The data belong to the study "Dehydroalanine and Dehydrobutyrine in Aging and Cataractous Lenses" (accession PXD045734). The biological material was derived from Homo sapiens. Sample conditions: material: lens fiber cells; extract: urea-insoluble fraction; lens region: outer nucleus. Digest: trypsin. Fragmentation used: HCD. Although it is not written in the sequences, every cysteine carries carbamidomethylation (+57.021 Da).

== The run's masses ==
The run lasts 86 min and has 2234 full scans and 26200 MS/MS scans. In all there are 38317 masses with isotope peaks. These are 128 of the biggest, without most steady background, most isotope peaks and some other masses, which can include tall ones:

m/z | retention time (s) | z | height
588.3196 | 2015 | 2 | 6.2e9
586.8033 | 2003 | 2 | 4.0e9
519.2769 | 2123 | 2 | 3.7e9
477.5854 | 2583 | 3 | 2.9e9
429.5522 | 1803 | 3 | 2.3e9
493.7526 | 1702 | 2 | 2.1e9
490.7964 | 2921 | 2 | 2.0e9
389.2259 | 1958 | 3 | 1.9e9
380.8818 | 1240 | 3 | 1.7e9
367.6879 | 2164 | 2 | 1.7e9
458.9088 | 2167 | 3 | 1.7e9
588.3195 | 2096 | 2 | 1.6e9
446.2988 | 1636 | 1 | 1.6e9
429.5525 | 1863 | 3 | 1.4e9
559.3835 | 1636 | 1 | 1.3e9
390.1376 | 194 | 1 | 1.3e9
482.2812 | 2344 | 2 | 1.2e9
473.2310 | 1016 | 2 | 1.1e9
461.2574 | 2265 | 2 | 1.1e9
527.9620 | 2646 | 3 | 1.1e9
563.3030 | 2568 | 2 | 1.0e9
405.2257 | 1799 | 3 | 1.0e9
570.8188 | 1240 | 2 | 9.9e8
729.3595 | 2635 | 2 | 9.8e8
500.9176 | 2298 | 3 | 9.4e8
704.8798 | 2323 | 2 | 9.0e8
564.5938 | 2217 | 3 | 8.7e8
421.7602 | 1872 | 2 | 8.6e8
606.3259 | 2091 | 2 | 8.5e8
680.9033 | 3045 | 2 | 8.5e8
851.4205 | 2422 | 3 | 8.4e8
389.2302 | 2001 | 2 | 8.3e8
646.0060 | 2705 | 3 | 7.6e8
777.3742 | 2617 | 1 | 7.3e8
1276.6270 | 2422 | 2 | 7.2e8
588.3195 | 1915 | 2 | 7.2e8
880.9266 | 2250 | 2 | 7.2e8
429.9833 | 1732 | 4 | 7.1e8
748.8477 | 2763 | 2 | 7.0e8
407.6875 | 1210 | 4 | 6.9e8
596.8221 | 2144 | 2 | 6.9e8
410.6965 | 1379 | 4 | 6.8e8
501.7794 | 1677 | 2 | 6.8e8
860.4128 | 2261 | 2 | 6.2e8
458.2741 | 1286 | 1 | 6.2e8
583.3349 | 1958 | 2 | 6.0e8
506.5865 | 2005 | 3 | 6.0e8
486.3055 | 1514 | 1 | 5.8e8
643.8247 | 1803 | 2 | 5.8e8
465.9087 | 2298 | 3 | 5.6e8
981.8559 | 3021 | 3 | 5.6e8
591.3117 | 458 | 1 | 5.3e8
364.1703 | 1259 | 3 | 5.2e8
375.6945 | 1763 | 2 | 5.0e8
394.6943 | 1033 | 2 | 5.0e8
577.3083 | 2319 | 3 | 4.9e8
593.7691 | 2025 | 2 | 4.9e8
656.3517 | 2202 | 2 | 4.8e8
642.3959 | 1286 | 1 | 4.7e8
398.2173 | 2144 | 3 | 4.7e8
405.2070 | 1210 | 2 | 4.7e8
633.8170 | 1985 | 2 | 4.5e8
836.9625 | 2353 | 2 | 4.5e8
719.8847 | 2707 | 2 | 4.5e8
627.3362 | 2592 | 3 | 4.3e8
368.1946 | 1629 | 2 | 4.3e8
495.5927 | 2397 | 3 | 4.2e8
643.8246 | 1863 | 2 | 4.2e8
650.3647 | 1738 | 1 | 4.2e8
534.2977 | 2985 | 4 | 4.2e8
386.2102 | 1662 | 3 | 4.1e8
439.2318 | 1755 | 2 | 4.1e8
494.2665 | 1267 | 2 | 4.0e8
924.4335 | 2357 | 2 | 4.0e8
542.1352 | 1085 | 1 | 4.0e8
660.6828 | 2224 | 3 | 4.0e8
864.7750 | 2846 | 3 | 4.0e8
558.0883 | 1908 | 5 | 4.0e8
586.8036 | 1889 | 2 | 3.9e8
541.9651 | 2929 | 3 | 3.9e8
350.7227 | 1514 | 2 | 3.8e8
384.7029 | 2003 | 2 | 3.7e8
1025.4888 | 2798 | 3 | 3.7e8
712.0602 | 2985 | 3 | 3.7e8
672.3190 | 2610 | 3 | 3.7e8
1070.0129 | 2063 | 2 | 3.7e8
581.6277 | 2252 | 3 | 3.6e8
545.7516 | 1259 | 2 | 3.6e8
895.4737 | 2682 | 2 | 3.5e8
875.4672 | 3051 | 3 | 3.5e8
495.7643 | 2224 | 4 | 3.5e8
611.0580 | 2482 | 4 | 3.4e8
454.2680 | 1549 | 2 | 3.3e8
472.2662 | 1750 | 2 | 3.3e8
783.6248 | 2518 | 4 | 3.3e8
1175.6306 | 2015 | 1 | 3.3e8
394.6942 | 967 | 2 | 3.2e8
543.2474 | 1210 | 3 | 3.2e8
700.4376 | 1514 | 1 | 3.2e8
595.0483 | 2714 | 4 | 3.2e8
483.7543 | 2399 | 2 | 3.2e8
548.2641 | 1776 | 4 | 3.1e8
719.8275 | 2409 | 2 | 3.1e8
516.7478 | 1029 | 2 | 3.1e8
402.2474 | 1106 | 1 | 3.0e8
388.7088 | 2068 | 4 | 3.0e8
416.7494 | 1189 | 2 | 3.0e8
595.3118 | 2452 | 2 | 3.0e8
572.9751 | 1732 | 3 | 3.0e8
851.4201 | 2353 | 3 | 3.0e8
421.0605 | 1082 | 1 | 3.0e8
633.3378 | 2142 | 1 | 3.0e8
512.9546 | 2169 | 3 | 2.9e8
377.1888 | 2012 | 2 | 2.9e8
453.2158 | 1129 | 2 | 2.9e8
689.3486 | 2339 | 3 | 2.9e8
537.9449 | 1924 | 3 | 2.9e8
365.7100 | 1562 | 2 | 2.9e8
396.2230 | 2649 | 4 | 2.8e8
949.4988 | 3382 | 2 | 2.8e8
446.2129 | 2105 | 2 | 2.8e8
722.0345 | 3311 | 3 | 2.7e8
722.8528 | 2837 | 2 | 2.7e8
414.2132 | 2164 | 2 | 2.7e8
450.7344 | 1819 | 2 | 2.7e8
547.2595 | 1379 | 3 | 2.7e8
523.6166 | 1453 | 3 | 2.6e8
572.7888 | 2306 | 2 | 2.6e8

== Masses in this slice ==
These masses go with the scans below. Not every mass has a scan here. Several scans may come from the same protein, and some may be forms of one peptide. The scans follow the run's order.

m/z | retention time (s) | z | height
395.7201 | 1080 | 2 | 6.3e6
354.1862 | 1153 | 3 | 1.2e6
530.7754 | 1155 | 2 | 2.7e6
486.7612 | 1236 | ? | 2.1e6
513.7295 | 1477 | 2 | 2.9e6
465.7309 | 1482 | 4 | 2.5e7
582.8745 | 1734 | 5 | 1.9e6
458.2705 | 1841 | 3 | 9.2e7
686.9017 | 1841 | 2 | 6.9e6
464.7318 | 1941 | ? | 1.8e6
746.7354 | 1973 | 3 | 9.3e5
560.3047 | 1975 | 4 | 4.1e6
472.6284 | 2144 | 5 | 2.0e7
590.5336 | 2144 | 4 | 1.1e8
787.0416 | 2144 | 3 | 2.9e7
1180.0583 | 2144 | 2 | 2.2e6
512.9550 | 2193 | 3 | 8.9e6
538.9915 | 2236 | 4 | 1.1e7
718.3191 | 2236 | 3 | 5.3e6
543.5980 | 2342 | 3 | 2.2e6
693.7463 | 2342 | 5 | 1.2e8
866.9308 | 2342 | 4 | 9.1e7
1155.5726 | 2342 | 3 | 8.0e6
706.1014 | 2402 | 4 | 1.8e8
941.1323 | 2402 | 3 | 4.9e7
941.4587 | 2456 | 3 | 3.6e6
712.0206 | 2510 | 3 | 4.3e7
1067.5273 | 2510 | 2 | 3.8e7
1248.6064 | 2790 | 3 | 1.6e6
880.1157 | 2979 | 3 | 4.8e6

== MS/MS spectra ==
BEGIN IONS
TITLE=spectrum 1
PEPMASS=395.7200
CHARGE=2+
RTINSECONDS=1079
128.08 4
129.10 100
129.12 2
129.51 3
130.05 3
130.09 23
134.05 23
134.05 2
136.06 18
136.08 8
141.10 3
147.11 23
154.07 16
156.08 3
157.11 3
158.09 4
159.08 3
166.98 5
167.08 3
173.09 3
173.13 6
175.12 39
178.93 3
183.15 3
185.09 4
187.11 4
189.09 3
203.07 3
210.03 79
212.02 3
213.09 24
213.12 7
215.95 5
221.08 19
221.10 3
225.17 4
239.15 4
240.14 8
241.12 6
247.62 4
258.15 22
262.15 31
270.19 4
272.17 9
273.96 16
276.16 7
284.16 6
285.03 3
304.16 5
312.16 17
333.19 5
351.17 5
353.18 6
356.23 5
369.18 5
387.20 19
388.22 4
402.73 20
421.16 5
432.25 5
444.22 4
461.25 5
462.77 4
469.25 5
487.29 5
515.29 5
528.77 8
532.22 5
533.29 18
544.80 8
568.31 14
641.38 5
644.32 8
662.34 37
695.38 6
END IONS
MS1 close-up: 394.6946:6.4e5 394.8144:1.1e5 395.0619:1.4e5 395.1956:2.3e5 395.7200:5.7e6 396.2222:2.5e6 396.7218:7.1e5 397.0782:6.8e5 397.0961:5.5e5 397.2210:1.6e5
Match: KETGVEK
Match probability: 98%
From: Beta-crystallin B2 (CRYBB2, P43320)
Assigned peaks: 129.10 y_1-H2O, 662.34 y_6, 130.09 y_1-NH3, 147.11 y_1, 258.15 b_2, 387.20 parent-NH3++, 533.29 y_5, 240.14 b_2-H2O, 644.32 b_6, 276.16 y_2, 241.12 b_2-NH3, 432.25 y_4, 487.29 a_5, 515.29 b_5

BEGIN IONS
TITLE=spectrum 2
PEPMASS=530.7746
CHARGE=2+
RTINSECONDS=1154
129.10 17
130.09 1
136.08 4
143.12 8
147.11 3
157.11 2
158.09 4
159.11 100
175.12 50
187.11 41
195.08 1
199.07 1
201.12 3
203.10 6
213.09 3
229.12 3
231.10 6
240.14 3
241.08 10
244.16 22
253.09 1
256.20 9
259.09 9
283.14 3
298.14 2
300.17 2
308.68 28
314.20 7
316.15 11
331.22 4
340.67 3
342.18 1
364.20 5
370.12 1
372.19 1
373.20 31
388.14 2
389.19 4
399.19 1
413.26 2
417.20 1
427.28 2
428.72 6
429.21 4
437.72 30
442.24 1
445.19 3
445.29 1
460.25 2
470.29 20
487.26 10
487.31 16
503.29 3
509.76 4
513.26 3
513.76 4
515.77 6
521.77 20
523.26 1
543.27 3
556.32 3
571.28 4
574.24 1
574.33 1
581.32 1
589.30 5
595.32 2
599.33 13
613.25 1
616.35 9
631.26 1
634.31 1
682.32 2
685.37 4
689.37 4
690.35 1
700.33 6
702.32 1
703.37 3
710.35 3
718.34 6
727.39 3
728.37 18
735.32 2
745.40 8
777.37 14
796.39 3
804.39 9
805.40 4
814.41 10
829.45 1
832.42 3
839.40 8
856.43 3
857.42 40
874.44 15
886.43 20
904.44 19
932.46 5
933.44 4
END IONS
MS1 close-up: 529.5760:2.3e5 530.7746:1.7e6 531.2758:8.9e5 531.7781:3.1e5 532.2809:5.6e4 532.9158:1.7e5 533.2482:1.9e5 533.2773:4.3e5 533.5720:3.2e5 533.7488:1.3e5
Match: SVEEEGVRR
Match probability: 99%
From: Cystatin-C (CST3, P01034)
Assigned peaks: 159.11 a_2, 175.12 y_1, 187.11 b_2, 857.42 y_7-NH3, 373.20 y_6++, 437.72 y_7++, 308.68 y_5++, 244.16 y_4++, 470.29 y_4-NH3, 521.77 parent-H2O++, 886.43 b_8, 728.37 y_6-NH3, 487.31 y_4, 874.44 y_7, 599.33 y_5-NH3, 316.15 b_3, 487.26 y_8++, 241.08 internal EE-H2O, 616.35 y_5, 259.09 internal EE, 745.40 y_6, 314.20 y_2-NH3, 231.10 internal EE-CO, 428.72 y_7-H2O++, 364.20 y_6-H2O++, 158.09 y_1-NH3, 429.21 y_7-NH3++, 856.43 y_7-H2O, 201.12 internal VE-CO, 727.39 y_6-H2O, 229.12 internal VE, 445.19 b_4, 157.11 y_1-H2O, 413.26 y_3-NH3, 388.14 internal EEE, 298.14 b_3-H2O, 574.24 b_5, 631.26 b_6, 417.20 a_4, 613.25 b_6-H2O, 442.24 internal EGVR, 370.12 internal EEE-H2O

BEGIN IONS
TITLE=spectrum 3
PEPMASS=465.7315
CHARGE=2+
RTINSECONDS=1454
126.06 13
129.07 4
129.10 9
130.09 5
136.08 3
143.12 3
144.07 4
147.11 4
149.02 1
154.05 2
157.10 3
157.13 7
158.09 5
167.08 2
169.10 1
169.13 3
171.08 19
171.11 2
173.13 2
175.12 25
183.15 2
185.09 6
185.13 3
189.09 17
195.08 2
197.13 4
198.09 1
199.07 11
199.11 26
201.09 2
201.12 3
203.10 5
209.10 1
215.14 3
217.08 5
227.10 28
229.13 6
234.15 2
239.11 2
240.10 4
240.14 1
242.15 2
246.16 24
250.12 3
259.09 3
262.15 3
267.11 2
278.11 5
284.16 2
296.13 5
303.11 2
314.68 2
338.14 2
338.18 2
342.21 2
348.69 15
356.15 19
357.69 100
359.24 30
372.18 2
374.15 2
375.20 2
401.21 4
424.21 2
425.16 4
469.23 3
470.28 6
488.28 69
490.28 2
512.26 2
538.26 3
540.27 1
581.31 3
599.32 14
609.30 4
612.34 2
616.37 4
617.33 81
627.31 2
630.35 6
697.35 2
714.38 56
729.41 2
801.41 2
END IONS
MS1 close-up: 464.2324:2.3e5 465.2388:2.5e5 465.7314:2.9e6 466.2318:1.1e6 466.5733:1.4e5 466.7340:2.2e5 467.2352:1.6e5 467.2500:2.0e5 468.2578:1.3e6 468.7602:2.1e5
Match: ESPQ[+0.9840]EIAR
Match probability: 99%
From: Sorbitol dehydrogenase (SORD, Q00796)
Assigned peaks: 357.69 y_6++, 617.33 y_5, 488.28 y_4, 714.38 y_6, 359.24 y_3, 227.10 internal PQ[+0.9840], 199.11 internal PQ[+0.9840]-CO, 175.12 y_1, 246.16 y_2, 356.15 internal PQ[+0.9840]E, 189.09 a_2, 348.69 y_6-H2O++, 599.32 y_5-H2O, 199.07 b_2-H2O, 157.13 internal IA-CO, 229.13 y_2-NH3, 470.28 y_4-H2O, 185.09 internal SP, 217.08 b_2, 296.13 b_3-H2O, 158.09 y_1-NH3, 401.21 y_7++, 469.23 internal PQ[+0.9840]EI, 259.09 internal Q[+0.9840]E, 157.10 internal SP-CO, 185.13 internal IA, 801.41 y_7, 342.21 y_3-NH3, 338.14 internal PQ[+0.9840]E-H2O, 697.35 y_6-NH3, 167.08 internal SP-H2O, 540.27 internal PQ[+0.9840]EIA

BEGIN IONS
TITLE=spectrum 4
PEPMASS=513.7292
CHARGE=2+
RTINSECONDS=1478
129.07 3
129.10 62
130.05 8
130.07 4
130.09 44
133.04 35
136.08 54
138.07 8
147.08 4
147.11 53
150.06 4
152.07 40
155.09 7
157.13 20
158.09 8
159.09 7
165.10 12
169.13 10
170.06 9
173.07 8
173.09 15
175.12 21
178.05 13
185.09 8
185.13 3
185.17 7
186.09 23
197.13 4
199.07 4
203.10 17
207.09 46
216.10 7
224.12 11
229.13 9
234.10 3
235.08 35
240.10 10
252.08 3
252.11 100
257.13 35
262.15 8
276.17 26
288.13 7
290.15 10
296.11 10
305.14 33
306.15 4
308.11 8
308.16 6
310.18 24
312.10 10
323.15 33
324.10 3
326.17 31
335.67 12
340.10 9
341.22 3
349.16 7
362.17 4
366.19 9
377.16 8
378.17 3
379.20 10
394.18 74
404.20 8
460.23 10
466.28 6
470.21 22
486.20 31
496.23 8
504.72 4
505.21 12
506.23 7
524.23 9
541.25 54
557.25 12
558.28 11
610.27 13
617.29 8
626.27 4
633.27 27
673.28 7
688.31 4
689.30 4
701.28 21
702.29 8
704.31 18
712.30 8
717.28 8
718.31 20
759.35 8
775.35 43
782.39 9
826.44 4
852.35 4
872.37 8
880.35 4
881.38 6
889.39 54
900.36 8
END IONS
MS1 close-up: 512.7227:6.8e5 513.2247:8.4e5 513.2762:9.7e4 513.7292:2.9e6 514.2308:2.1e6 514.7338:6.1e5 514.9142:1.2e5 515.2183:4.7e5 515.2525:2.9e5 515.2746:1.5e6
Match: none found

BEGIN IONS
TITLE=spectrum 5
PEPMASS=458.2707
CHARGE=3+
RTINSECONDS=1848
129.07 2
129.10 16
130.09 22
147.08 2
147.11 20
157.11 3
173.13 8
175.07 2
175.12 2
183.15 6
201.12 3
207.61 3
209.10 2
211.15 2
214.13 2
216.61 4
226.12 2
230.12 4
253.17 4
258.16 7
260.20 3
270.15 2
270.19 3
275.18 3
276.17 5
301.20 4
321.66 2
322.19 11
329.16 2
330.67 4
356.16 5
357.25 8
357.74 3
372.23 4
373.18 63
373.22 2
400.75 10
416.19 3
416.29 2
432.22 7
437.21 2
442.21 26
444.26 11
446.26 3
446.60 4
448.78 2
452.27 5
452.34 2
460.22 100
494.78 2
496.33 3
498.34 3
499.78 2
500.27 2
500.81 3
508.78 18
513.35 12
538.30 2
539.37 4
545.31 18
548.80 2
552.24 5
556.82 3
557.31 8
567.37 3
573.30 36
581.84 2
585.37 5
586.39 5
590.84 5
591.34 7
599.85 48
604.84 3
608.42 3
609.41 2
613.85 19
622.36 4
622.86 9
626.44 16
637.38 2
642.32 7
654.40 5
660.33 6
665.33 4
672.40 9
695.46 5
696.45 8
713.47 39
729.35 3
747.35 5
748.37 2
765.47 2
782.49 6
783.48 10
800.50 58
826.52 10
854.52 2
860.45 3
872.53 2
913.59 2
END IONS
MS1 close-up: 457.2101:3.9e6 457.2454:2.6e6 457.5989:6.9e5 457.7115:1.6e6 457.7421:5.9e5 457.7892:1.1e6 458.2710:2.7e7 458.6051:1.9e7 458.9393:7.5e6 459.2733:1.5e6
Match: RTDSLSSLRPIK
Match probability: 99%
From: Beta-crystallin B2 (CRYBB2, P43320)
Assigned peaks: 460.22 b_4, 373.18 b_3, 800.50 y_7, 599.85 y_11-H2O++, 713.47 y_6, 573.30 b_5, 442.21 b_4-H2O, 130.09 y_1-NH3, 147.11 y_1, 613.85 b_11++, 508.78 b_9++, 545.31 a_5, 129.10 y_1-H2O, 626.44 y_5, 513.35 y_4, 444.26 internal SSLR, 400.75 y_7++, 173.13 internal SL-CO, 557.31 b_10++, 696.45 y_6-NH3, 258.16 b_2, 642.32 b_6-H2O, 432.22 a_4, 782.49 y_7-H2O, 660.33 b_6, 183.15 internal PI-CO, 452.27 parent-H2O+++, 356.16 b_3-NH3, 695.46 y_6-H2O, 330.67 b_6++, 496.33 y_4-NH3, 729.35 b_7-H2O, 260.20 y_2, 604.84 b_11-H2O++, 201.12 internal SL, 270.19 internal LR, 860.45 b_8, 500.81 y_9++, 913.59 y_8, 448.78 y_8-NH3++, 609.41 y_5-NH3, 211.15 internal PI, 499.78 b_9-H2O++, 321.66 b_6-H2O++, 175.07 internal SS, 147.08 internal SS-CO

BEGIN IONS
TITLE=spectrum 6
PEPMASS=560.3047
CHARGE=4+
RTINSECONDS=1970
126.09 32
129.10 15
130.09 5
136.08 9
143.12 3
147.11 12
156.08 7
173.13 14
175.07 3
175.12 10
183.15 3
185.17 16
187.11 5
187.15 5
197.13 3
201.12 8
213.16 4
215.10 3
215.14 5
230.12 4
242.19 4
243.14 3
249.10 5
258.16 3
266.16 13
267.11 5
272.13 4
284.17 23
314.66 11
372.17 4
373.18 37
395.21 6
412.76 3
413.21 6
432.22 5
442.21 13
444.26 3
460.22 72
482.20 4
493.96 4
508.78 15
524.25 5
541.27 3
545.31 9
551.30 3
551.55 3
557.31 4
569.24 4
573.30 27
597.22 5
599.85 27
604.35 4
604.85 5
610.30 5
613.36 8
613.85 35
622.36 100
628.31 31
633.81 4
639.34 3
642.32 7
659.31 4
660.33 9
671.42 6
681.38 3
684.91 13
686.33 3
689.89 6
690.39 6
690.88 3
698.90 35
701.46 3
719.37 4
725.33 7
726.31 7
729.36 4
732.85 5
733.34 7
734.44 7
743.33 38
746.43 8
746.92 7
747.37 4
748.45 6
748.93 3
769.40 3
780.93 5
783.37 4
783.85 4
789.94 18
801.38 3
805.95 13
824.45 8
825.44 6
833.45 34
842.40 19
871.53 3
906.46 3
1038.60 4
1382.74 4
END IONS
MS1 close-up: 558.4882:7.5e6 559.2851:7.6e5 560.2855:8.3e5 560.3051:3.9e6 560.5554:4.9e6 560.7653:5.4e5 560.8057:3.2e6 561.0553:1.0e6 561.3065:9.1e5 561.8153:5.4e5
Compared with scan 5, the neutral mass is about 865.40 Da heavier. Shared peaks include that scan's b_2, b_3, b_4, b_5, b_9++, b_10++, b_11++ and y_1. Moved by the same mass, divided by the ion's charge: that scan's y_7++ to 833.45 (y_14++ here).
Match: RTDSLSSLRPIK[+42.0106]VDSQEHK
Match probability: 90%
From: Beta-crystallin B2 (CRYBB2, P43320)
Assigned peaks: 460.22 b_4, 743.33 y_6, 373.18 b_3, 613.85 b_11++, 698.90 b_12++, 833.45 y_14++, 126.09 imm K(ac)-NH3, 628.31 y_5, 573.30 b_5, 284.17 y_2, 842.40 y_7, 789.94 y_13++, 129.10 y_1-H2O, 508.78 b_9++, 173.13 internal SL-CO, 442.21 b_4-H2O, 266.16 y_2-H2O, 805.95 b_14++, 147.11 y_1, 314.66 y_5++, 545.31 a_5, 201.12 internal SL, 746.43 y_12++, 824.45 y_14-H2O++, 725.33 y_6-H2O, 642.32 b_6-H2O, 726.31 y_6-NH3, 413.21 y_3, 395.21 y_3-H2O, 690.39 b_12-NH3++, 267.11 internal EH, 432.22 a_4, 130.09 y_1-NH3, 524.25 y_4-NH3, 604.85 b_11-H2O++, 780.93 y_13-H2O++, 249.10 internal EH-H2O, 610.30 y_5-H2O, 187.11 internal VD-CO, 719.37 a_7, 729.36 b_7-H2O, 747.37 b_7, 557.31 b_10++, 482.20 internal SQEH, 372.17 y_6++, 541.27 y_4, 175.07 internal SS, 143.12 imm K(ac), 258.16 b_2, 215.10 internal VD, 444.26 internal SSLR

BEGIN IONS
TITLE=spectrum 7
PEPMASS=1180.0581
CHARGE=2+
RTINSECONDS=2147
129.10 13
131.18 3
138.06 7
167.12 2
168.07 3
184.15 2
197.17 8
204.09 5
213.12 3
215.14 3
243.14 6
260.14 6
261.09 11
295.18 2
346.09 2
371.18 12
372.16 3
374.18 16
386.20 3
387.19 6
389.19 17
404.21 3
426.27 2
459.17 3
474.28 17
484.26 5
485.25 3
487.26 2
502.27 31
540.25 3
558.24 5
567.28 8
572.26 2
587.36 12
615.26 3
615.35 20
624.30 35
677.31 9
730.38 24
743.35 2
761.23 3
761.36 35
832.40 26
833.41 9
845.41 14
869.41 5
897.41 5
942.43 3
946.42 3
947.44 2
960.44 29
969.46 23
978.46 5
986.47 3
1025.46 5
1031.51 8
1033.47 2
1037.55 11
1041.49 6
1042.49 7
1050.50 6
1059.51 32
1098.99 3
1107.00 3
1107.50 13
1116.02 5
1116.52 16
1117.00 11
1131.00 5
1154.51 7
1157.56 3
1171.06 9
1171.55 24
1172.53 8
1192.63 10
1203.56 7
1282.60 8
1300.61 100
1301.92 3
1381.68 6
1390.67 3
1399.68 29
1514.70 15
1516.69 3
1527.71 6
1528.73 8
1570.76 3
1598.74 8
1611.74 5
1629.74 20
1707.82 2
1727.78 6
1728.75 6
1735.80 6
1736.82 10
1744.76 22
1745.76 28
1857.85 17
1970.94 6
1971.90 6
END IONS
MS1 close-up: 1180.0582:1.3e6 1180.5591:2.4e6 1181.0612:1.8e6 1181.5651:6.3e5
Match: KMEIIDDDVPSFHAHGYQEK
Match probability: 99%
From: Beta-crystallin B2 (CRYBB2, P43320)
Assigned peaks: 1300.61 y_11, 761.36 y_6, 624.30 y_5, 1059.51 b_9, 502.27 b_4, 1399.68 y_12, 960.44 b_8, 1745.76 y_15 isotope, 832.40 y_7, 730.38 b_6, 1171.55 parent-NH3++, 969.46 y_8, 1744.76 y_15, 615.35 b_5, 1629.74 y_14, 1857.85 y_16, 474.28 a_4, 389.19 b_3, 1116.52 y_9, 374.18 internal MEI, 1514.70 y_13, 845.41 b_7, 129.10 y_1-H2O, 1107.50 y_19-NH3++, 587.36 a_5, 371.18 b_3-H2O, 261.09 internal ME, 1736.82 b_15 isotope, 677.31 internal PSFHAH, 1171.06 parent-H2O++, 1282.60 y_11-H2O, 567.28 y_4, 1031.51 a_9, 1598.74 b_14, 1203.56 y_10, 1042.49 b_18++, 260.14 b_2, 1041.49 b_9-H2O, 1970.94 y_17, 243.14 internal EI, 1735.80 b_15, 1050.50 y_18++, 1527.71 b_13, 387.19 y_3-NH3, 1381.68 y_12-H2O, 1116.02 y_19++, 978.46 b_17++, 484.26 b_4-H2O, 1611.74 y_14-H2O, 1107.00 b_19++, 404.21 y_3, 459.17 internal IDDD, 1570.76 a_14, 386.20 y_3-H2O, 942.43 b_8-H2O, 485.25 b_4-NH3, 372.16 b_3-NH3, 1390.67 b_12, 215.14 internal EI-CO, 487.26 internal MEII, 1033.47 b_18-H2O++, 743.35 y_6-H2O, 1707.82 a_15, 346.09 internal DDD

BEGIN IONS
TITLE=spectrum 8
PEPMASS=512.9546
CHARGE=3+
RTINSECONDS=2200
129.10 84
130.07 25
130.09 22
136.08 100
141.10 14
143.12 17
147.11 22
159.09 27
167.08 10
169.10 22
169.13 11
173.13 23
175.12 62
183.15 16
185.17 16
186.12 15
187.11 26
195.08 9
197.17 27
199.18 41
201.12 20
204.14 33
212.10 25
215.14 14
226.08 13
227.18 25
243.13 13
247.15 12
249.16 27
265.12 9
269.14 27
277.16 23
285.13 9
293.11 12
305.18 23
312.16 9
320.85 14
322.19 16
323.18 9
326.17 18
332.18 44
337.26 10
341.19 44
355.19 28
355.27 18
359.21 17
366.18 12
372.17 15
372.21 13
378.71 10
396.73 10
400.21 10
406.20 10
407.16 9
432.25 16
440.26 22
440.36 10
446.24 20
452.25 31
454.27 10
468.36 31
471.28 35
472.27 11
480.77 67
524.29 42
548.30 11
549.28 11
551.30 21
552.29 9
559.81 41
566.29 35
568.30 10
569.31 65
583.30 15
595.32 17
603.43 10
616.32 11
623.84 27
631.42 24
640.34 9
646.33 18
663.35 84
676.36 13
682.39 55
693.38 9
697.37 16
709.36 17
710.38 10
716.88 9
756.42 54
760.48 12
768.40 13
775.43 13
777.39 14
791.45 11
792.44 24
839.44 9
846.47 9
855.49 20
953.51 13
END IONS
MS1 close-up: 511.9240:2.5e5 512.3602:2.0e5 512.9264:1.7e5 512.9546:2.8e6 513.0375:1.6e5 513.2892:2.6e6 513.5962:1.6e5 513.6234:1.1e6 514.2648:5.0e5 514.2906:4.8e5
Match: KIILYENPNFTGK
Match probability: 99%
From: Beta-crystallin B2 (CRYBB2, P43320)
Assigned peaks: 136.08 imm Y, 129.10 y_1-H2O, 663.35 y_6, 332.18 y_6++, 566.29 y_5, 204.14 y_2, 468.36 b_4, 452.25 y_4, 187.11 y_2-NH3, 631.42 b_5, 305.18 y_3, 147.11 y_1, 130.09 y_1-NH3, 355.27 b_3, 186.12 y_2-H2O, 777.39 y_7, 169.13 b_3-H2O++, 603.43 a_5, 337.26 b_3-H2O, 440.36 a_4, 406.20 internal LYE, 407.16 internal YEN

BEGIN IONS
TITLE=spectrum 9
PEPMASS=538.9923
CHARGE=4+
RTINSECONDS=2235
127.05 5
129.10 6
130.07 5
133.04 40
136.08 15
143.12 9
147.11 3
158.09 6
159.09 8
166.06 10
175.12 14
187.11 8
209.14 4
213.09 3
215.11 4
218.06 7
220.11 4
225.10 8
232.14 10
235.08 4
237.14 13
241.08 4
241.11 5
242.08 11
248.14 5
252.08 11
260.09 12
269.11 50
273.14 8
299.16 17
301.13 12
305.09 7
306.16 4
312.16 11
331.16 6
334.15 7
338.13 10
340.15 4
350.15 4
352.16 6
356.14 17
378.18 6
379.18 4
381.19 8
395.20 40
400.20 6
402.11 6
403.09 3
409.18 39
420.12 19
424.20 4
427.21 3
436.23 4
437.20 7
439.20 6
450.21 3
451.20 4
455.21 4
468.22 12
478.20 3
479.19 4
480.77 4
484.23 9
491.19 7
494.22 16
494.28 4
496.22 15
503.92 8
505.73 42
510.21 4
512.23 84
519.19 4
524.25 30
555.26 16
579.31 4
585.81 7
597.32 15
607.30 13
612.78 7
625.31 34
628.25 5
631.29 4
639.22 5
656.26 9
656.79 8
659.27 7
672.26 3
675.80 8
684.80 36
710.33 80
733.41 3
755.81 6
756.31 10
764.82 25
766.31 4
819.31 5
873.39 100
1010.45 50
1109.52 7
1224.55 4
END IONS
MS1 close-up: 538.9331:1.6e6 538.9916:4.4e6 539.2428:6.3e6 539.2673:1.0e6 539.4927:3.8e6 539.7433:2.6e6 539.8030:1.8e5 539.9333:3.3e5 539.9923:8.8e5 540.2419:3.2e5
Match: MHSVGICGSDVHYWEYGR
Match probability: 99%
From: Sorbitol dehydrogenase (SORD, Q00796)
Assigned peaks: 873.39 y_6, 512.23 b_5, 710.33 y_5, 269.11 b_2, 1010.45 y_7, 505.73 y_7++, 133.04 imm C(cam), 395.20 y_3, 684.80 y_11++, 625.31 b_6, 524.25 y_4, 764.82 y_12++, 420.12 internal CGSD, 356.14 b_3, 494.22 b_5-H2O, 555.26 y_8++, 597.32 a_6, 136.08 imm Y, 175.12 y_1, 607.30 b_6-H2O, 237.14 internal VH, 260.09 internal GSD, 301.13 internal HY, 242.08 internal GSD-H2O, 232.14 y_2, 338.13 b_3-H2O, 756.31 y_12-NH3++, 484.23 a_5, 381.19 internal HSVG, 225.10 internal HS, 273.14 internal HY-CO, 675.80 y_11-H2O++, 159.09 imm W, 187.11 internal SV, 437.20 y_6++, 305.09 internal CGS, 612.78 y_9++, 1109.52 y_8, 218.06 internal CG, 378.18 y_3-NH3, 755.81 y_12-H2O++, 352.16 internal DVH, 439.20 internal SDVH, 158.09 y_1-NH3, 400.20 internal VHY, 241.11 a_2, 215.11 y_2-NH3, 455.21 b_4, 479.19 internal YWE, 510.21 y_12+++, 209.14 internal VH-CO, 1224.55 y_9, 350.15 internal YW, 427.21 a_4, 450.21 y_15++++

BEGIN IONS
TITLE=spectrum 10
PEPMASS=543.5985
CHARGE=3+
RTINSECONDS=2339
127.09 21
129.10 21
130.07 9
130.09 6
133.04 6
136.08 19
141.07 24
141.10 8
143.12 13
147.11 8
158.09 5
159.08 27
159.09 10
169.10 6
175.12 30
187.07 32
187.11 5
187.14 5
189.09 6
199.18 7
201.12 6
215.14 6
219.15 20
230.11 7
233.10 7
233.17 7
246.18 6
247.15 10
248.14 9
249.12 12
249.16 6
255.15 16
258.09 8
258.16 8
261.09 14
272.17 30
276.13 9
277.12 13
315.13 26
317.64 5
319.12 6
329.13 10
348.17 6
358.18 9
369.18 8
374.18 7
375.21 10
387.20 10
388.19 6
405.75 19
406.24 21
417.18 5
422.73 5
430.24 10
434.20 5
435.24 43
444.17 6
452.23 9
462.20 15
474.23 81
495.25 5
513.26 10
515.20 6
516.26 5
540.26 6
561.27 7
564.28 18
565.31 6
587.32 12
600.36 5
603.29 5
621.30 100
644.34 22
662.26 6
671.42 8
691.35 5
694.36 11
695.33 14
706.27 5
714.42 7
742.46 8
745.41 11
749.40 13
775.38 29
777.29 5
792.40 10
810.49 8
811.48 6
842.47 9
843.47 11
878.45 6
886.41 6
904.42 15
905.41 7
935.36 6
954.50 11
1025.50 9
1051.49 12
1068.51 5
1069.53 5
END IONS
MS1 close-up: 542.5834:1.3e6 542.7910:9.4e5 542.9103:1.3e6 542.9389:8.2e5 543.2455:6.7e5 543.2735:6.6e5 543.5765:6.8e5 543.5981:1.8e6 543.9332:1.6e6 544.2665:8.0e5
Match: no reliable match

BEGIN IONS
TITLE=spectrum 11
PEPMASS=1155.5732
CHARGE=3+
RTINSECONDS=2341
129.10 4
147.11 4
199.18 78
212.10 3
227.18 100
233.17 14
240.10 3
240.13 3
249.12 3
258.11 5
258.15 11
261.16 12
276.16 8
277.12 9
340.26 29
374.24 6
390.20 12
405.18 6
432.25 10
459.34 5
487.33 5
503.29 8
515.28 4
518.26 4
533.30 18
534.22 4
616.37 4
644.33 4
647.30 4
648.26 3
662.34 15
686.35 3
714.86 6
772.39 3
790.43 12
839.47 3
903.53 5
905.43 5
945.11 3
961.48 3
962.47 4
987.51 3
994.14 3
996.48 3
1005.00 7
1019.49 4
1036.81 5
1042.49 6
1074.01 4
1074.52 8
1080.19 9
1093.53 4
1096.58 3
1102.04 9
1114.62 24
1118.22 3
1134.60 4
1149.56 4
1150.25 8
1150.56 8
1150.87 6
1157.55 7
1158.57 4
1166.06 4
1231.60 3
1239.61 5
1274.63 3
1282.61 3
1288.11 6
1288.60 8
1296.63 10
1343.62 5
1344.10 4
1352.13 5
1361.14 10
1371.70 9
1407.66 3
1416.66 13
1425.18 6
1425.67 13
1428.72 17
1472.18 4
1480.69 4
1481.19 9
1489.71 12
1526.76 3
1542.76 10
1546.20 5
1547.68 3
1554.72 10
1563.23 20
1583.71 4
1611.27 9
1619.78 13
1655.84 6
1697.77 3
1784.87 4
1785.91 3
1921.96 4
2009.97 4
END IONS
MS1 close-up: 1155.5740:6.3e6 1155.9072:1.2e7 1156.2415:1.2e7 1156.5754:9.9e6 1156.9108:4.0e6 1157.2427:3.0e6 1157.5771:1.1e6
Relative to scan 1, the neutral mass is about 2674.27 Da heavier. The peaks in common include scan 1's y_1, y_2, y_4, y_5 and y_6.
Match: IIIFEQENFQGHSHELNGPCPNLKETGVEK
Match probability: 99%
From: Beta-crystallin B2 (CRYBB2, P43320)
Assigned peaks: 227.18 b_2, 199.18 a_2, 340.26 b_3, 1114.62 y_10, 1563.23 y_27++, 533.30 y_5, 1428.72 y_13, 662.34 y_6, 233.17 internal IF-CO, 1619.78 y_28++, 1416.66 y_25-NH3++, 1425.67 y_25++ isotope, 790.43 y_7, 261.16 internal IF, 1489.71 y_26++, 390.20 internal IFE, 258.15 y_2-H2O, 1554.72 y_27-NH3++, 432.25 y_4, 1361.14 y_24++, 1542.76 y_14, 1296.63 y_23++, 1611.27 y_28-NH3++, 1102.04 y_20++, 1371.70 y_12, 1481.19 y_26-NH3++, 277.12 internal FE, 276.16 y_2, 503.29 internal IIFE, 1157.55 y_21-NH3++, 1005.00 y_18++, 374.24 internal IIF, 1655.84 y_15, 405.18 internal FEQ, 1425.18 y_25++, 1042.49 y_27+++, 714.86 y_13++, 1288.11 y_23-NH3++, 487.33 b_4, 905.43 b_15++, 258.11 internal EQ, 1239.61 y_22++, 459.34 a_4, 903.53 y_8, 1352.13 y_24-H2O++, 1149.56 parent-H2O+++, 129.10 y_1-H2O, 518.26 internal IFEQ, 147.11 y_1, 1921.96 y_17, 616.37 b_5, 1093.53 y_20-NH3++, 1480.69 y_26-H2O++, 534.22 internal FEQE, 1166.06 y_21++, 644.33 y_6-H2O, 515.28 y_5-H2O, 1134.60 b_9, 212.10 internal PN, 772.39 b_13++, 987.51 b_8, 996.48 y_18-NH3++, 249.12 internal FE-CO, 240.10 internal EQ-H2O, 961.48 y_17++, 686.35 y_12++

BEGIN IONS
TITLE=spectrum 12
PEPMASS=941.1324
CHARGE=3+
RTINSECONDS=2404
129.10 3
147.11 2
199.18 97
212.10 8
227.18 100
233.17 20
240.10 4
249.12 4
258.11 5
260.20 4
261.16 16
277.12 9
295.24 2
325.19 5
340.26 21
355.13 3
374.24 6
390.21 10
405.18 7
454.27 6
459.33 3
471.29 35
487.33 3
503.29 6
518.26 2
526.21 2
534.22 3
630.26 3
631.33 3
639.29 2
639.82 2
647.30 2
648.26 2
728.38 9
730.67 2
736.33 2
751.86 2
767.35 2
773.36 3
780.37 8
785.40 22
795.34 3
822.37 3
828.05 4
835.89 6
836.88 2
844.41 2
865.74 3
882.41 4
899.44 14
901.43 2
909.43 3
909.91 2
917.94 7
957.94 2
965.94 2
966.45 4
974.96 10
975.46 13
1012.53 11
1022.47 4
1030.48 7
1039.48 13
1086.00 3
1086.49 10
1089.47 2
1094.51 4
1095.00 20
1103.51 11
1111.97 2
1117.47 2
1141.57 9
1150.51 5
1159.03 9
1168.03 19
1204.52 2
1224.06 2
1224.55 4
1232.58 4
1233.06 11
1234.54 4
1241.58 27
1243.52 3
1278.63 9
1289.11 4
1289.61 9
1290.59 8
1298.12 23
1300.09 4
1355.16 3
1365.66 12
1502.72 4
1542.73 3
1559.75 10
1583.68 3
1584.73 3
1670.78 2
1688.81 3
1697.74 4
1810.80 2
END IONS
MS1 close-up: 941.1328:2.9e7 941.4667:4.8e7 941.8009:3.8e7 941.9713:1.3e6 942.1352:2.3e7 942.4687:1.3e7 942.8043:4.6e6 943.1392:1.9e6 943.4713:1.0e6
Compared with scan 11, the neutral mass is about 643.32 Da lighter. Recurring here: that scan's b_2, b_3, b_4 and y_1. Moved by the same mass: that scan's y_8 to 260.20 (y_2 here), y_10 to 471.29 (y_4 here), y_12 to 728.38 (y_6 here), y_13 to 785.40 (y_7 here), y_14 to 899.44 (y_8 here).
Match: IIIFEQENFQGHSHELNGPCPNLK
Match probability: 99%
From: Beta-crystallin B2 (CRYBB2, P43320)
Assigned peaks: 227.18 b_2, 199.18 a_2, 471.29 y_4, 1241.58 y_21++, 1298.12 y_22++, 785.40 y_7, 340.26 b_3, 233.17 internal IF-CO, 1095.00 y_19-NH3++, 1168.03 y_20++, 261.16 internal IF, 899.44 y_8, 1039.48 y_18++, 975.46 y_17++ isotope, 1365.66 y_12, 1233.06 y_21-NH3++, 1012.53 y_9, 1103.51 y_19++, 1559.75 y_14, 974.96 y_17++, 390.21 internal IFE, 277.12 internal FE, 1278.63 y_11, 1141.57 y_10, 728.38 y_6, 1159.03 y_20-H2O++, 1289.61 y_22-NH3++, 780.37 y_14++, 212.10 internal PN, 1030.48 y_18-H2O++, 917.94 y_16++, 405.18 internal FEQ, 374.24 y_3, 835.89 y_15-NH3++, 454.27 y_4-NH3, 503.29 internal IIFE, 325.19 internal PNL, 249.12 internal FE-CO, 1094.51 y_19-H2O++, 260.20 y_2, 1502.72 y_13, 1289.11 y_22-H2O++, 966.45 y_17-NH3++, 882.41 y_8-NH3, 828.05 y_21+++, 865.74 y_22+++, 534.22 internal FEQE, 487.33 b_4, 459.33 a_4, 129.10 y_1-H2O, 1542.73 y_14-NH3, 909.43 y_16-NH3++, 1670.78 y_15-NH3, 751.86 y_13++, 147.11 y_1, 844.41 y_15++, 639.82 y_11++, 518.26 internal IFEQ

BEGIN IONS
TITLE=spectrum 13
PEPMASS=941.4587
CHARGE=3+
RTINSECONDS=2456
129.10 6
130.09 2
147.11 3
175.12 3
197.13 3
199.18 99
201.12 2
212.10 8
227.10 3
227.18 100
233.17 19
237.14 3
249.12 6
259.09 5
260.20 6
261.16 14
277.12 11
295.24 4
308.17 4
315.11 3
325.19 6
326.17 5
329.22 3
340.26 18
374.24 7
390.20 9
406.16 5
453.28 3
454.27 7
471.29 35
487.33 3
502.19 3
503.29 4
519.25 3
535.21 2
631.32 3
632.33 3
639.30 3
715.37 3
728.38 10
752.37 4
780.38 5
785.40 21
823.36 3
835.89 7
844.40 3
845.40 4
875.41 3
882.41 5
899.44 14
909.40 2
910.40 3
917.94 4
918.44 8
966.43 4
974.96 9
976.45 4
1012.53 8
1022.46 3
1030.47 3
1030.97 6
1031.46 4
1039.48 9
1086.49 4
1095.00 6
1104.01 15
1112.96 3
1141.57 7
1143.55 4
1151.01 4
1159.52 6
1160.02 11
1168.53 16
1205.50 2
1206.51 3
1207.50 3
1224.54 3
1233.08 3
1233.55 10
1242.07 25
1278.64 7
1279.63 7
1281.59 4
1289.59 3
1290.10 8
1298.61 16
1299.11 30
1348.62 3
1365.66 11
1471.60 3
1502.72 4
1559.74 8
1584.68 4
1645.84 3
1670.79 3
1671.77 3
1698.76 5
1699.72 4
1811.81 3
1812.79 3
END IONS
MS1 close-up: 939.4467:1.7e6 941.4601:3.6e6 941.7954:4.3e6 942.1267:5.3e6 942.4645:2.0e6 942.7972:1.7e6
Relative to scan 12, this peptide measures about 0.98 Da heavier. Recurring here: scan 12's y_12, y_13, y_14, y_14++, y_15++, y_16++, y_17++ and y_18++. Moved by the same mass, divided by the ion's charge: that scan's y_19++ to 1104.01, y_20++ to 1168.53, y_21++ to 1242.07, y_22++ to 1298.61.
Match: IIIFEQ[+0.9840]ENFQGHSHELNGPCPNLK
Match probability: 98%
From: Beta-crystallin B2 (CRYBB2, P43320)
Assigned peaks: 227.18 b_2, 199.18 a_2, 471.29 y_4, 1299.11 y_22++ isotope, 1242.07 y_21++, 785.40 y_7, 233.17 internal IF-CO, 340.26 b_3, 1168.53 y_20++, 1298.61 y_22++, 1104.01 y_19++, 261.16 internal IF, 899.44 y_8, 1365.66 y_12, 1160.02 y_20-NH3++, 277.12 internal FE, 1233.55 y_21-NH3++, 728.38 y_6, 974.96 y_17++, 1039.48 y_18++, 390.20 internal IFE, 918.44 y_16++ isotope, 1559.74 y_14, 1012.53 y_9, 212.10 internal PN, 1290.10 y_22-NH3++, 1141.57 y_10, 454.27 y_4-NH3, 374.24 y_3, 835.89 y_15-NH3++, 1279.63 y_11 isotope, 1278.64 y_11, 325.19 internal PNL, 1159.52 y_20-H2O++, 1030.97 y_18-NH3++, 129.10 y_1-H2O, 1095.00 y_19-H2O++, 249.12 internal FE-CO, 260.20 y_2, 780.38 y_14++, 259.09 internal EQ[+0.9840], 882.41 y_8-NH3, 406.16 internal FEQ[+0.9840], 503.29 internal IIFE, 917.94 y_16++, 1502.72 y_13, 1670.79 y_15-NH3, 1030.47 y_18-H2O++, 147.11 y_1, 315.11 internal GPC, 519.25 internal IFEQ[+0.9840], 487.33 b_4, 631.32 y_5, 1289.59 y_22-H2O++, 1348.62 y_12-NH3, 844.40 y_15++, 453.28 y_4-H2O, 130.09 y_1-NH3, 535.21 internal FEQ[+0.9840]E

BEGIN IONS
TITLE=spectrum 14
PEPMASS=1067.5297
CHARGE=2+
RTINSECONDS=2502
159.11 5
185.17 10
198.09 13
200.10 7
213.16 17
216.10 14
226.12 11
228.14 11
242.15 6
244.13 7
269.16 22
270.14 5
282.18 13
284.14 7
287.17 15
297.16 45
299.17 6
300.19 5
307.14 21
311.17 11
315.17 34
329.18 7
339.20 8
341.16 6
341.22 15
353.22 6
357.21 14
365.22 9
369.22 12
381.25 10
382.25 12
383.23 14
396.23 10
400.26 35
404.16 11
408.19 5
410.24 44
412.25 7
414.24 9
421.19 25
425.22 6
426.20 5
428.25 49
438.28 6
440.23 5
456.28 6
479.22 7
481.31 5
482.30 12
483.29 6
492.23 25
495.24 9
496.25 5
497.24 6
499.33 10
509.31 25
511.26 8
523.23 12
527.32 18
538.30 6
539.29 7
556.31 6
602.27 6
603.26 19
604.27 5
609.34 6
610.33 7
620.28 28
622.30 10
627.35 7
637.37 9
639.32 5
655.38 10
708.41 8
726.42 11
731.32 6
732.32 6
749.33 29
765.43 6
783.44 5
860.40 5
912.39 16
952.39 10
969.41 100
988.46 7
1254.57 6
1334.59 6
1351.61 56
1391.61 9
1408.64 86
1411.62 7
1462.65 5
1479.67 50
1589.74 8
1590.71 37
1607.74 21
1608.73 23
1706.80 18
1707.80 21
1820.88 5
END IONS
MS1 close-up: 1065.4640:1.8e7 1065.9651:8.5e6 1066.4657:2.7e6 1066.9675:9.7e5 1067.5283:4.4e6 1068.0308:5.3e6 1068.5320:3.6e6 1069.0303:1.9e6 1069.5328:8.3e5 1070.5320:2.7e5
Match: AGSVLVQAGPWVGYEQANCK
Match probability: 99%
From: Beta-crystallin B2 (CRYBB2, P43320)
Assigned peaks: 969.41 y_8, 1408.64 y_12, 1351.61 y_11, 1479.67 y_13, 428.25 b_5, 297.16 b_4-H2O, 410.24 b_5-H2O, 1590.71 y_14-NH3, 400.26 a_5, 315.17 b_4, 749.33 y_6, 620.28 y_5, 492.23 y_4, 509.31 b_6-H2O, 421.19 y_3, 1608.73 y_14 isotope, 1707.80 y_15 isotope, 307.14 y_2, 1607.74 y_14, 603.26 y_5-NH3, 1706.80 y_15, 527.32 b_6, 213.16 internal VL, 912.39 y_7, 341.22 internal LVQ, 287.17 a_4, 357.21 internal GSVL, 216.10 b_3, 282.18 internal SVL-H2O, 198.09 b_3-H2O, 726.42 b_8, 226.12 internal AGP, 228.14 internal VQ, 404.16 y_3-NH3, 185.17 internal VL-CO, 655.38 b_7, 952.39 y_8-NH3, 637.37 b_7-H2O, 1391.61 y_12-NH3, 708.41 b_8-H2O, 1589.74 y_14-H2O, 200.10 internal QA, 244.13 internal GSV, 299.17 internal VQA, 1334.59 y_11-NH3, 765.43 b_9-H2O, 731.32 y_6-H2O, 1254.57 y_10, 1462.65 y_13-NH3, 300.19 internal SVL, 440.23 internal GPWV, 783.44 b_9

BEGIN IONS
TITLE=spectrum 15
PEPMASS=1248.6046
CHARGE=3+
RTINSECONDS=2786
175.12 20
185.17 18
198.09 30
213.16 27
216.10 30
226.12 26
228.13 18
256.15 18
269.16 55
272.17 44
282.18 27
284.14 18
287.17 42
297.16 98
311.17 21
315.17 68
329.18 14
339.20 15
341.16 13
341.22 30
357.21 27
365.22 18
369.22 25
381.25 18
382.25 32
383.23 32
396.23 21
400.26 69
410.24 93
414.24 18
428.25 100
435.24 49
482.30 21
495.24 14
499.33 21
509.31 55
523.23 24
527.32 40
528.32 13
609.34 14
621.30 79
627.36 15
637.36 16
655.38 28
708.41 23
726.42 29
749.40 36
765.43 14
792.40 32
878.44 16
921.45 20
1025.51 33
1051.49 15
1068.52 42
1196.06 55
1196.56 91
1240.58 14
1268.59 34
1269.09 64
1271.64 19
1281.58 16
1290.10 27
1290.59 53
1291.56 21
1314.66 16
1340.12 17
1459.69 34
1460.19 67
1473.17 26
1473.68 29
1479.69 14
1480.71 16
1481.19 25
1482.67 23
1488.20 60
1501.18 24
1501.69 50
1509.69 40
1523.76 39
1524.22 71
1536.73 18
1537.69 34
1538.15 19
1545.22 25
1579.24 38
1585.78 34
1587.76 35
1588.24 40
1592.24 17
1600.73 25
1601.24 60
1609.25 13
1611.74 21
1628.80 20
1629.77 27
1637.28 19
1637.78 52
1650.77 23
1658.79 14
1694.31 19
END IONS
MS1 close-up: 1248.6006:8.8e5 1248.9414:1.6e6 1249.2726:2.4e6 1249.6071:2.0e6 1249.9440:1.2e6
Match: AGSVLVQAGPWVGYEQANCKGEQFVFEK[+43.0058]GEYPR
Match probability: 20%
Next best: AGSVLVQAGPWVGYEQANCK[+43.0058]GEQFVFEKGEYPR - 15%; none of these - 65%
The doubt is over which residue is modified.
From: Beta-crystallin B2 (CRYBB2, P43320), if the peptide is right
Assigned peaks (first sequence): 428.25 b_5, 297.16 b_4-H2O, 410.24 b_5-H2O, 621.30 y_5, 400.26 a_5, 315.17 b_4, 1601.24 y_27-NH3++ isotope, 509.31 b_6-H2O, 1501.69 y_25-NH3++ isotope, 435.24 y_3, 272.17 y_2, 1068.52 y_8, 287.17 a_4, 527.32 b_6, 1509.69 y_25++, 792.40 y_6, 341.22 internal LVQ, 198.09 b_3-H2O, 216.10 b_3, 726.42 b_8, 655.38 b_7, 1290.10 y_21++, 357.21 internal GSVL, 226.12 internal AGP, 1481.19 y_24++, 1545.22 y_26++, 1600.73 y_27-NH3++, 1501.18 y_25-NH3++, 708.41 b_8-H2O, 1611.74 y_13-NH3, 921.45 y_7, 175.12 y_1, 637.36 b_7-H2O, 1281.58 y_21-NH3++, 1314.66 y_10, 1051.49 y_17++, 765.43 b_9-H2O, 1658.79 y_28++, 1609.25 y_27++, 341.16 internal GPW

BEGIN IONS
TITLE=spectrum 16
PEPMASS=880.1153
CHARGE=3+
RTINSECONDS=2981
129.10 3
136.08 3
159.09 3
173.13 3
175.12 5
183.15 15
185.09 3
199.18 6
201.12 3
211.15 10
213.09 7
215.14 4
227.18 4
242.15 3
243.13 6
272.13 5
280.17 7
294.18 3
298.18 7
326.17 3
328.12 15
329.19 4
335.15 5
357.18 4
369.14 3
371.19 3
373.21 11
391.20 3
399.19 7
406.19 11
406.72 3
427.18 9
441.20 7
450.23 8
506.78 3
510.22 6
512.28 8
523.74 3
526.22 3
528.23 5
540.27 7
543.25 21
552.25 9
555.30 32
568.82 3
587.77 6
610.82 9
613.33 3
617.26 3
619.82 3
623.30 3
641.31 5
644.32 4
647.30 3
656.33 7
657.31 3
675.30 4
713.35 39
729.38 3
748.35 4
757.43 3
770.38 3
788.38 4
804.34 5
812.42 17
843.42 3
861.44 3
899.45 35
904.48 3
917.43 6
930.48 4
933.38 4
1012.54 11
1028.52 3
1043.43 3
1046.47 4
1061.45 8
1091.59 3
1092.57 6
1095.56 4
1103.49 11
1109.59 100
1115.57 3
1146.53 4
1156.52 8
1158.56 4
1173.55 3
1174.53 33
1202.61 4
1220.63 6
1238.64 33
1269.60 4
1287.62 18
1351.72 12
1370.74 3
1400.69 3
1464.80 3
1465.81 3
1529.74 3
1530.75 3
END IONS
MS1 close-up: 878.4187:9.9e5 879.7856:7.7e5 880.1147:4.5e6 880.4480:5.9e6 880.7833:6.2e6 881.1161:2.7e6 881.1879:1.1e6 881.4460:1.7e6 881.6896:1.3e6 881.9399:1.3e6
Match: LPDN[+0.9840]VTFEEGALIEPLSVGIHACR
Match probability: 60%
Next best: PLDN[+0.9840]VTFEEGALIEPLSVGIHACR - 35%
The peaks leave doubt about the order of one residue pair.
From: Sorbitol dehydrogenase (SORD, Q00796), if the peptide is right
Assigned peaks (first sequence): 1109.59 y_10, 713.35 y_6, 899.45 y_8, 1238.64 y_11, 1174.53 b_11, 555.30 y_10++, 543.25 y_4, 1287.62 b_12, 812.42 y_7, 328.12 internal PDN[+0.9840], 183.15 a_2, 1351.72 y_12, 1012.54 y_9, 1103.49 b_10, 406.19 y_3, 211.15 b_2, 427.18 internal PDN[+0.9840]V, 610.82 y_11-H2O++, 1156.52 b_11-H2O, 450.23 y_8++, 512.28 a_5, 540.27 b_5, 298.18 a_3, 441.20 b_4, 213.09 internal PD, 656.33 y_5, 243.13 internal IE, 917.43 b_8, 1220.63 y_11-H2O, 199.18 internal LI-CO, 1092.57 y_10-NH3, 272.13 y_4++, 335.15 y_2, 641.31 b_6, 528.23 internal PDN[+0.9840]VT, 175.12 y_1, 357.18 y_6++, 227.18 internal LI, 1046.47 b_9, 215.14 internal IE-CO, 1269.60 b_12-H2O, 788.38 b_7, 1146.53 a_11, 675.30 internal PDN[+0.9840]VTF, 201.12 internal VT, 623.30 b_6-H2O, 770.38 b_7-H2O, 1530.75 b_14 isotope, 371.19 internal EGAL, 1529.74 b_14, 1465.81 y_13 isotope, 1464.80 y_13, 506.78 y_9++, 613.33 a_6, 173.13 internal VT-CO, 619.82 y_11++, 1091.59 y_10-H2O, 526.22 y_4-NH3, 326.17 b_3, 406.72 y_7++, 1400.69 b_13, 185.09 internal PD-CO, 242.15 internal GAL

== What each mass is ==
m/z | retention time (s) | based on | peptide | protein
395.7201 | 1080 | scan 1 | KETGVEK | CRYBB2
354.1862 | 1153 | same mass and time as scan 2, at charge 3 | SVEEEGVRR | CST3
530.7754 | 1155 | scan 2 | SVEEEGVRR | CST3
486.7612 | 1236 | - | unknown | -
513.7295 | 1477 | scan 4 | unknown | -
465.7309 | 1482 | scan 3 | ESPQ[+0.9840]EIAR | SORD
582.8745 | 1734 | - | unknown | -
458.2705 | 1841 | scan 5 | RTDSLSSLRPIK | CRYBB2
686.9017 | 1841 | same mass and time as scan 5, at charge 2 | RTDSLSSLRPIK | CRYBB2
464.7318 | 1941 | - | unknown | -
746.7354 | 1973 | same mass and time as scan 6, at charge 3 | RTDSLSSLRPIK[+42.0106]VDSQEHK | CRYBB2
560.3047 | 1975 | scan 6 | RTDSLSSLRPIK[+42.0106]VDSQEHK | CRYBB2
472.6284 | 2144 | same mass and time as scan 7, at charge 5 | KMEIIDDDVPSFHAHGYQEK | CRYBB2
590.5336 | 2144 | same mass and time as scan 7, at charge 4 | KMEIIDDDVPSFHAHGYQEK | CRYBB2
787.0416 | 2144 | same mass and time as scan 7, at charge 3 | KMEIIDDDVPSFHAHGYQEK | CRYBB2
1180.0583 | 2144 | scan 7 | KMEIIDDDVPSFHAHGYQEK | CRYBB2
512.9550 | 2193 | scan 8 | KIILYENPNFTGK | CRYBB2
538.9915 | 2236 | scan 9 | MHSVGICGSDVHYWEYGR | SORD
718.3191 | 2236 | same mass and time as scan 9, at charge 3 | MHSVGICGSDVHYWEYGR | SORD
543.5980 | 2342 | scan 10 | unknown | -
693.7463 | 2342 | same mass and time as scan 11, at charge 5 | IIIFEQENFQGHSHELNGPCPNLKETGVEK | CRYBB2
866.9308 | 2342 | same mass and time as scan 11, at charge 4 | IIIFEQENFQGHSHELNGPCPNLKETGVEK | CRYBB2
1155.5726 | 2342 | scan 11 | IIIFEQENFQGHSHELNGPCPNLKETGVEK | CRYBB2
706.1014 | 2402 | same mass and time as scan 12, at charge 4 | IIIFEQENFQGHSHELNGPCPNLK | CRYBB2
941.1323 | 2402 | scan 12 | IIIFEQENFQGHSHELNGPCPNLK | CRYBB2
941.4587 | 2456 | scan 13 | IIIFEQ[+0.9840]ENFQGHSHELNGPCPNLK | CRYBB2
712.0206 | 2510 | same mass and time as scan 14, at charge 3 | AGSVLVQAGPWVGYEQANCK | CRYBB2
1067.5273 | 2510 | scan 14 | AGSVLVQAGPWVGYEQANCK | CRYBB2
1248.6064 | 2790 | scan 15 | AGSVLVQAGPWVGYEQANCKGEQFVFEK[+43.0058]GEYPR (only a guess) | CRYBB2, if the peptide is right
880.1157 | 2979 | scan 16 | LPDN[+0.9840]VTFEEGALIEPLSVGIHACR (uncertain) | SORD, if the peptide is right

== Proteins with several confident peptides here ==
- Scans 1, 5, 6, 7, 8, 11, 12, 13 and 14: 8 peptides of Beta-crystallin B2 (CRYBB2, P43320). These scans cover residues 19-68 and 90-140 of its 205 residues. Scan 15 may belong here too.
- Scans 3 and 9: 2 peptides of Sorbitol dehydrogenase (SORD, Q00796). These scans cover residues 39-56 and 227-234 of its 357 residues. Scan 16 may belong here too.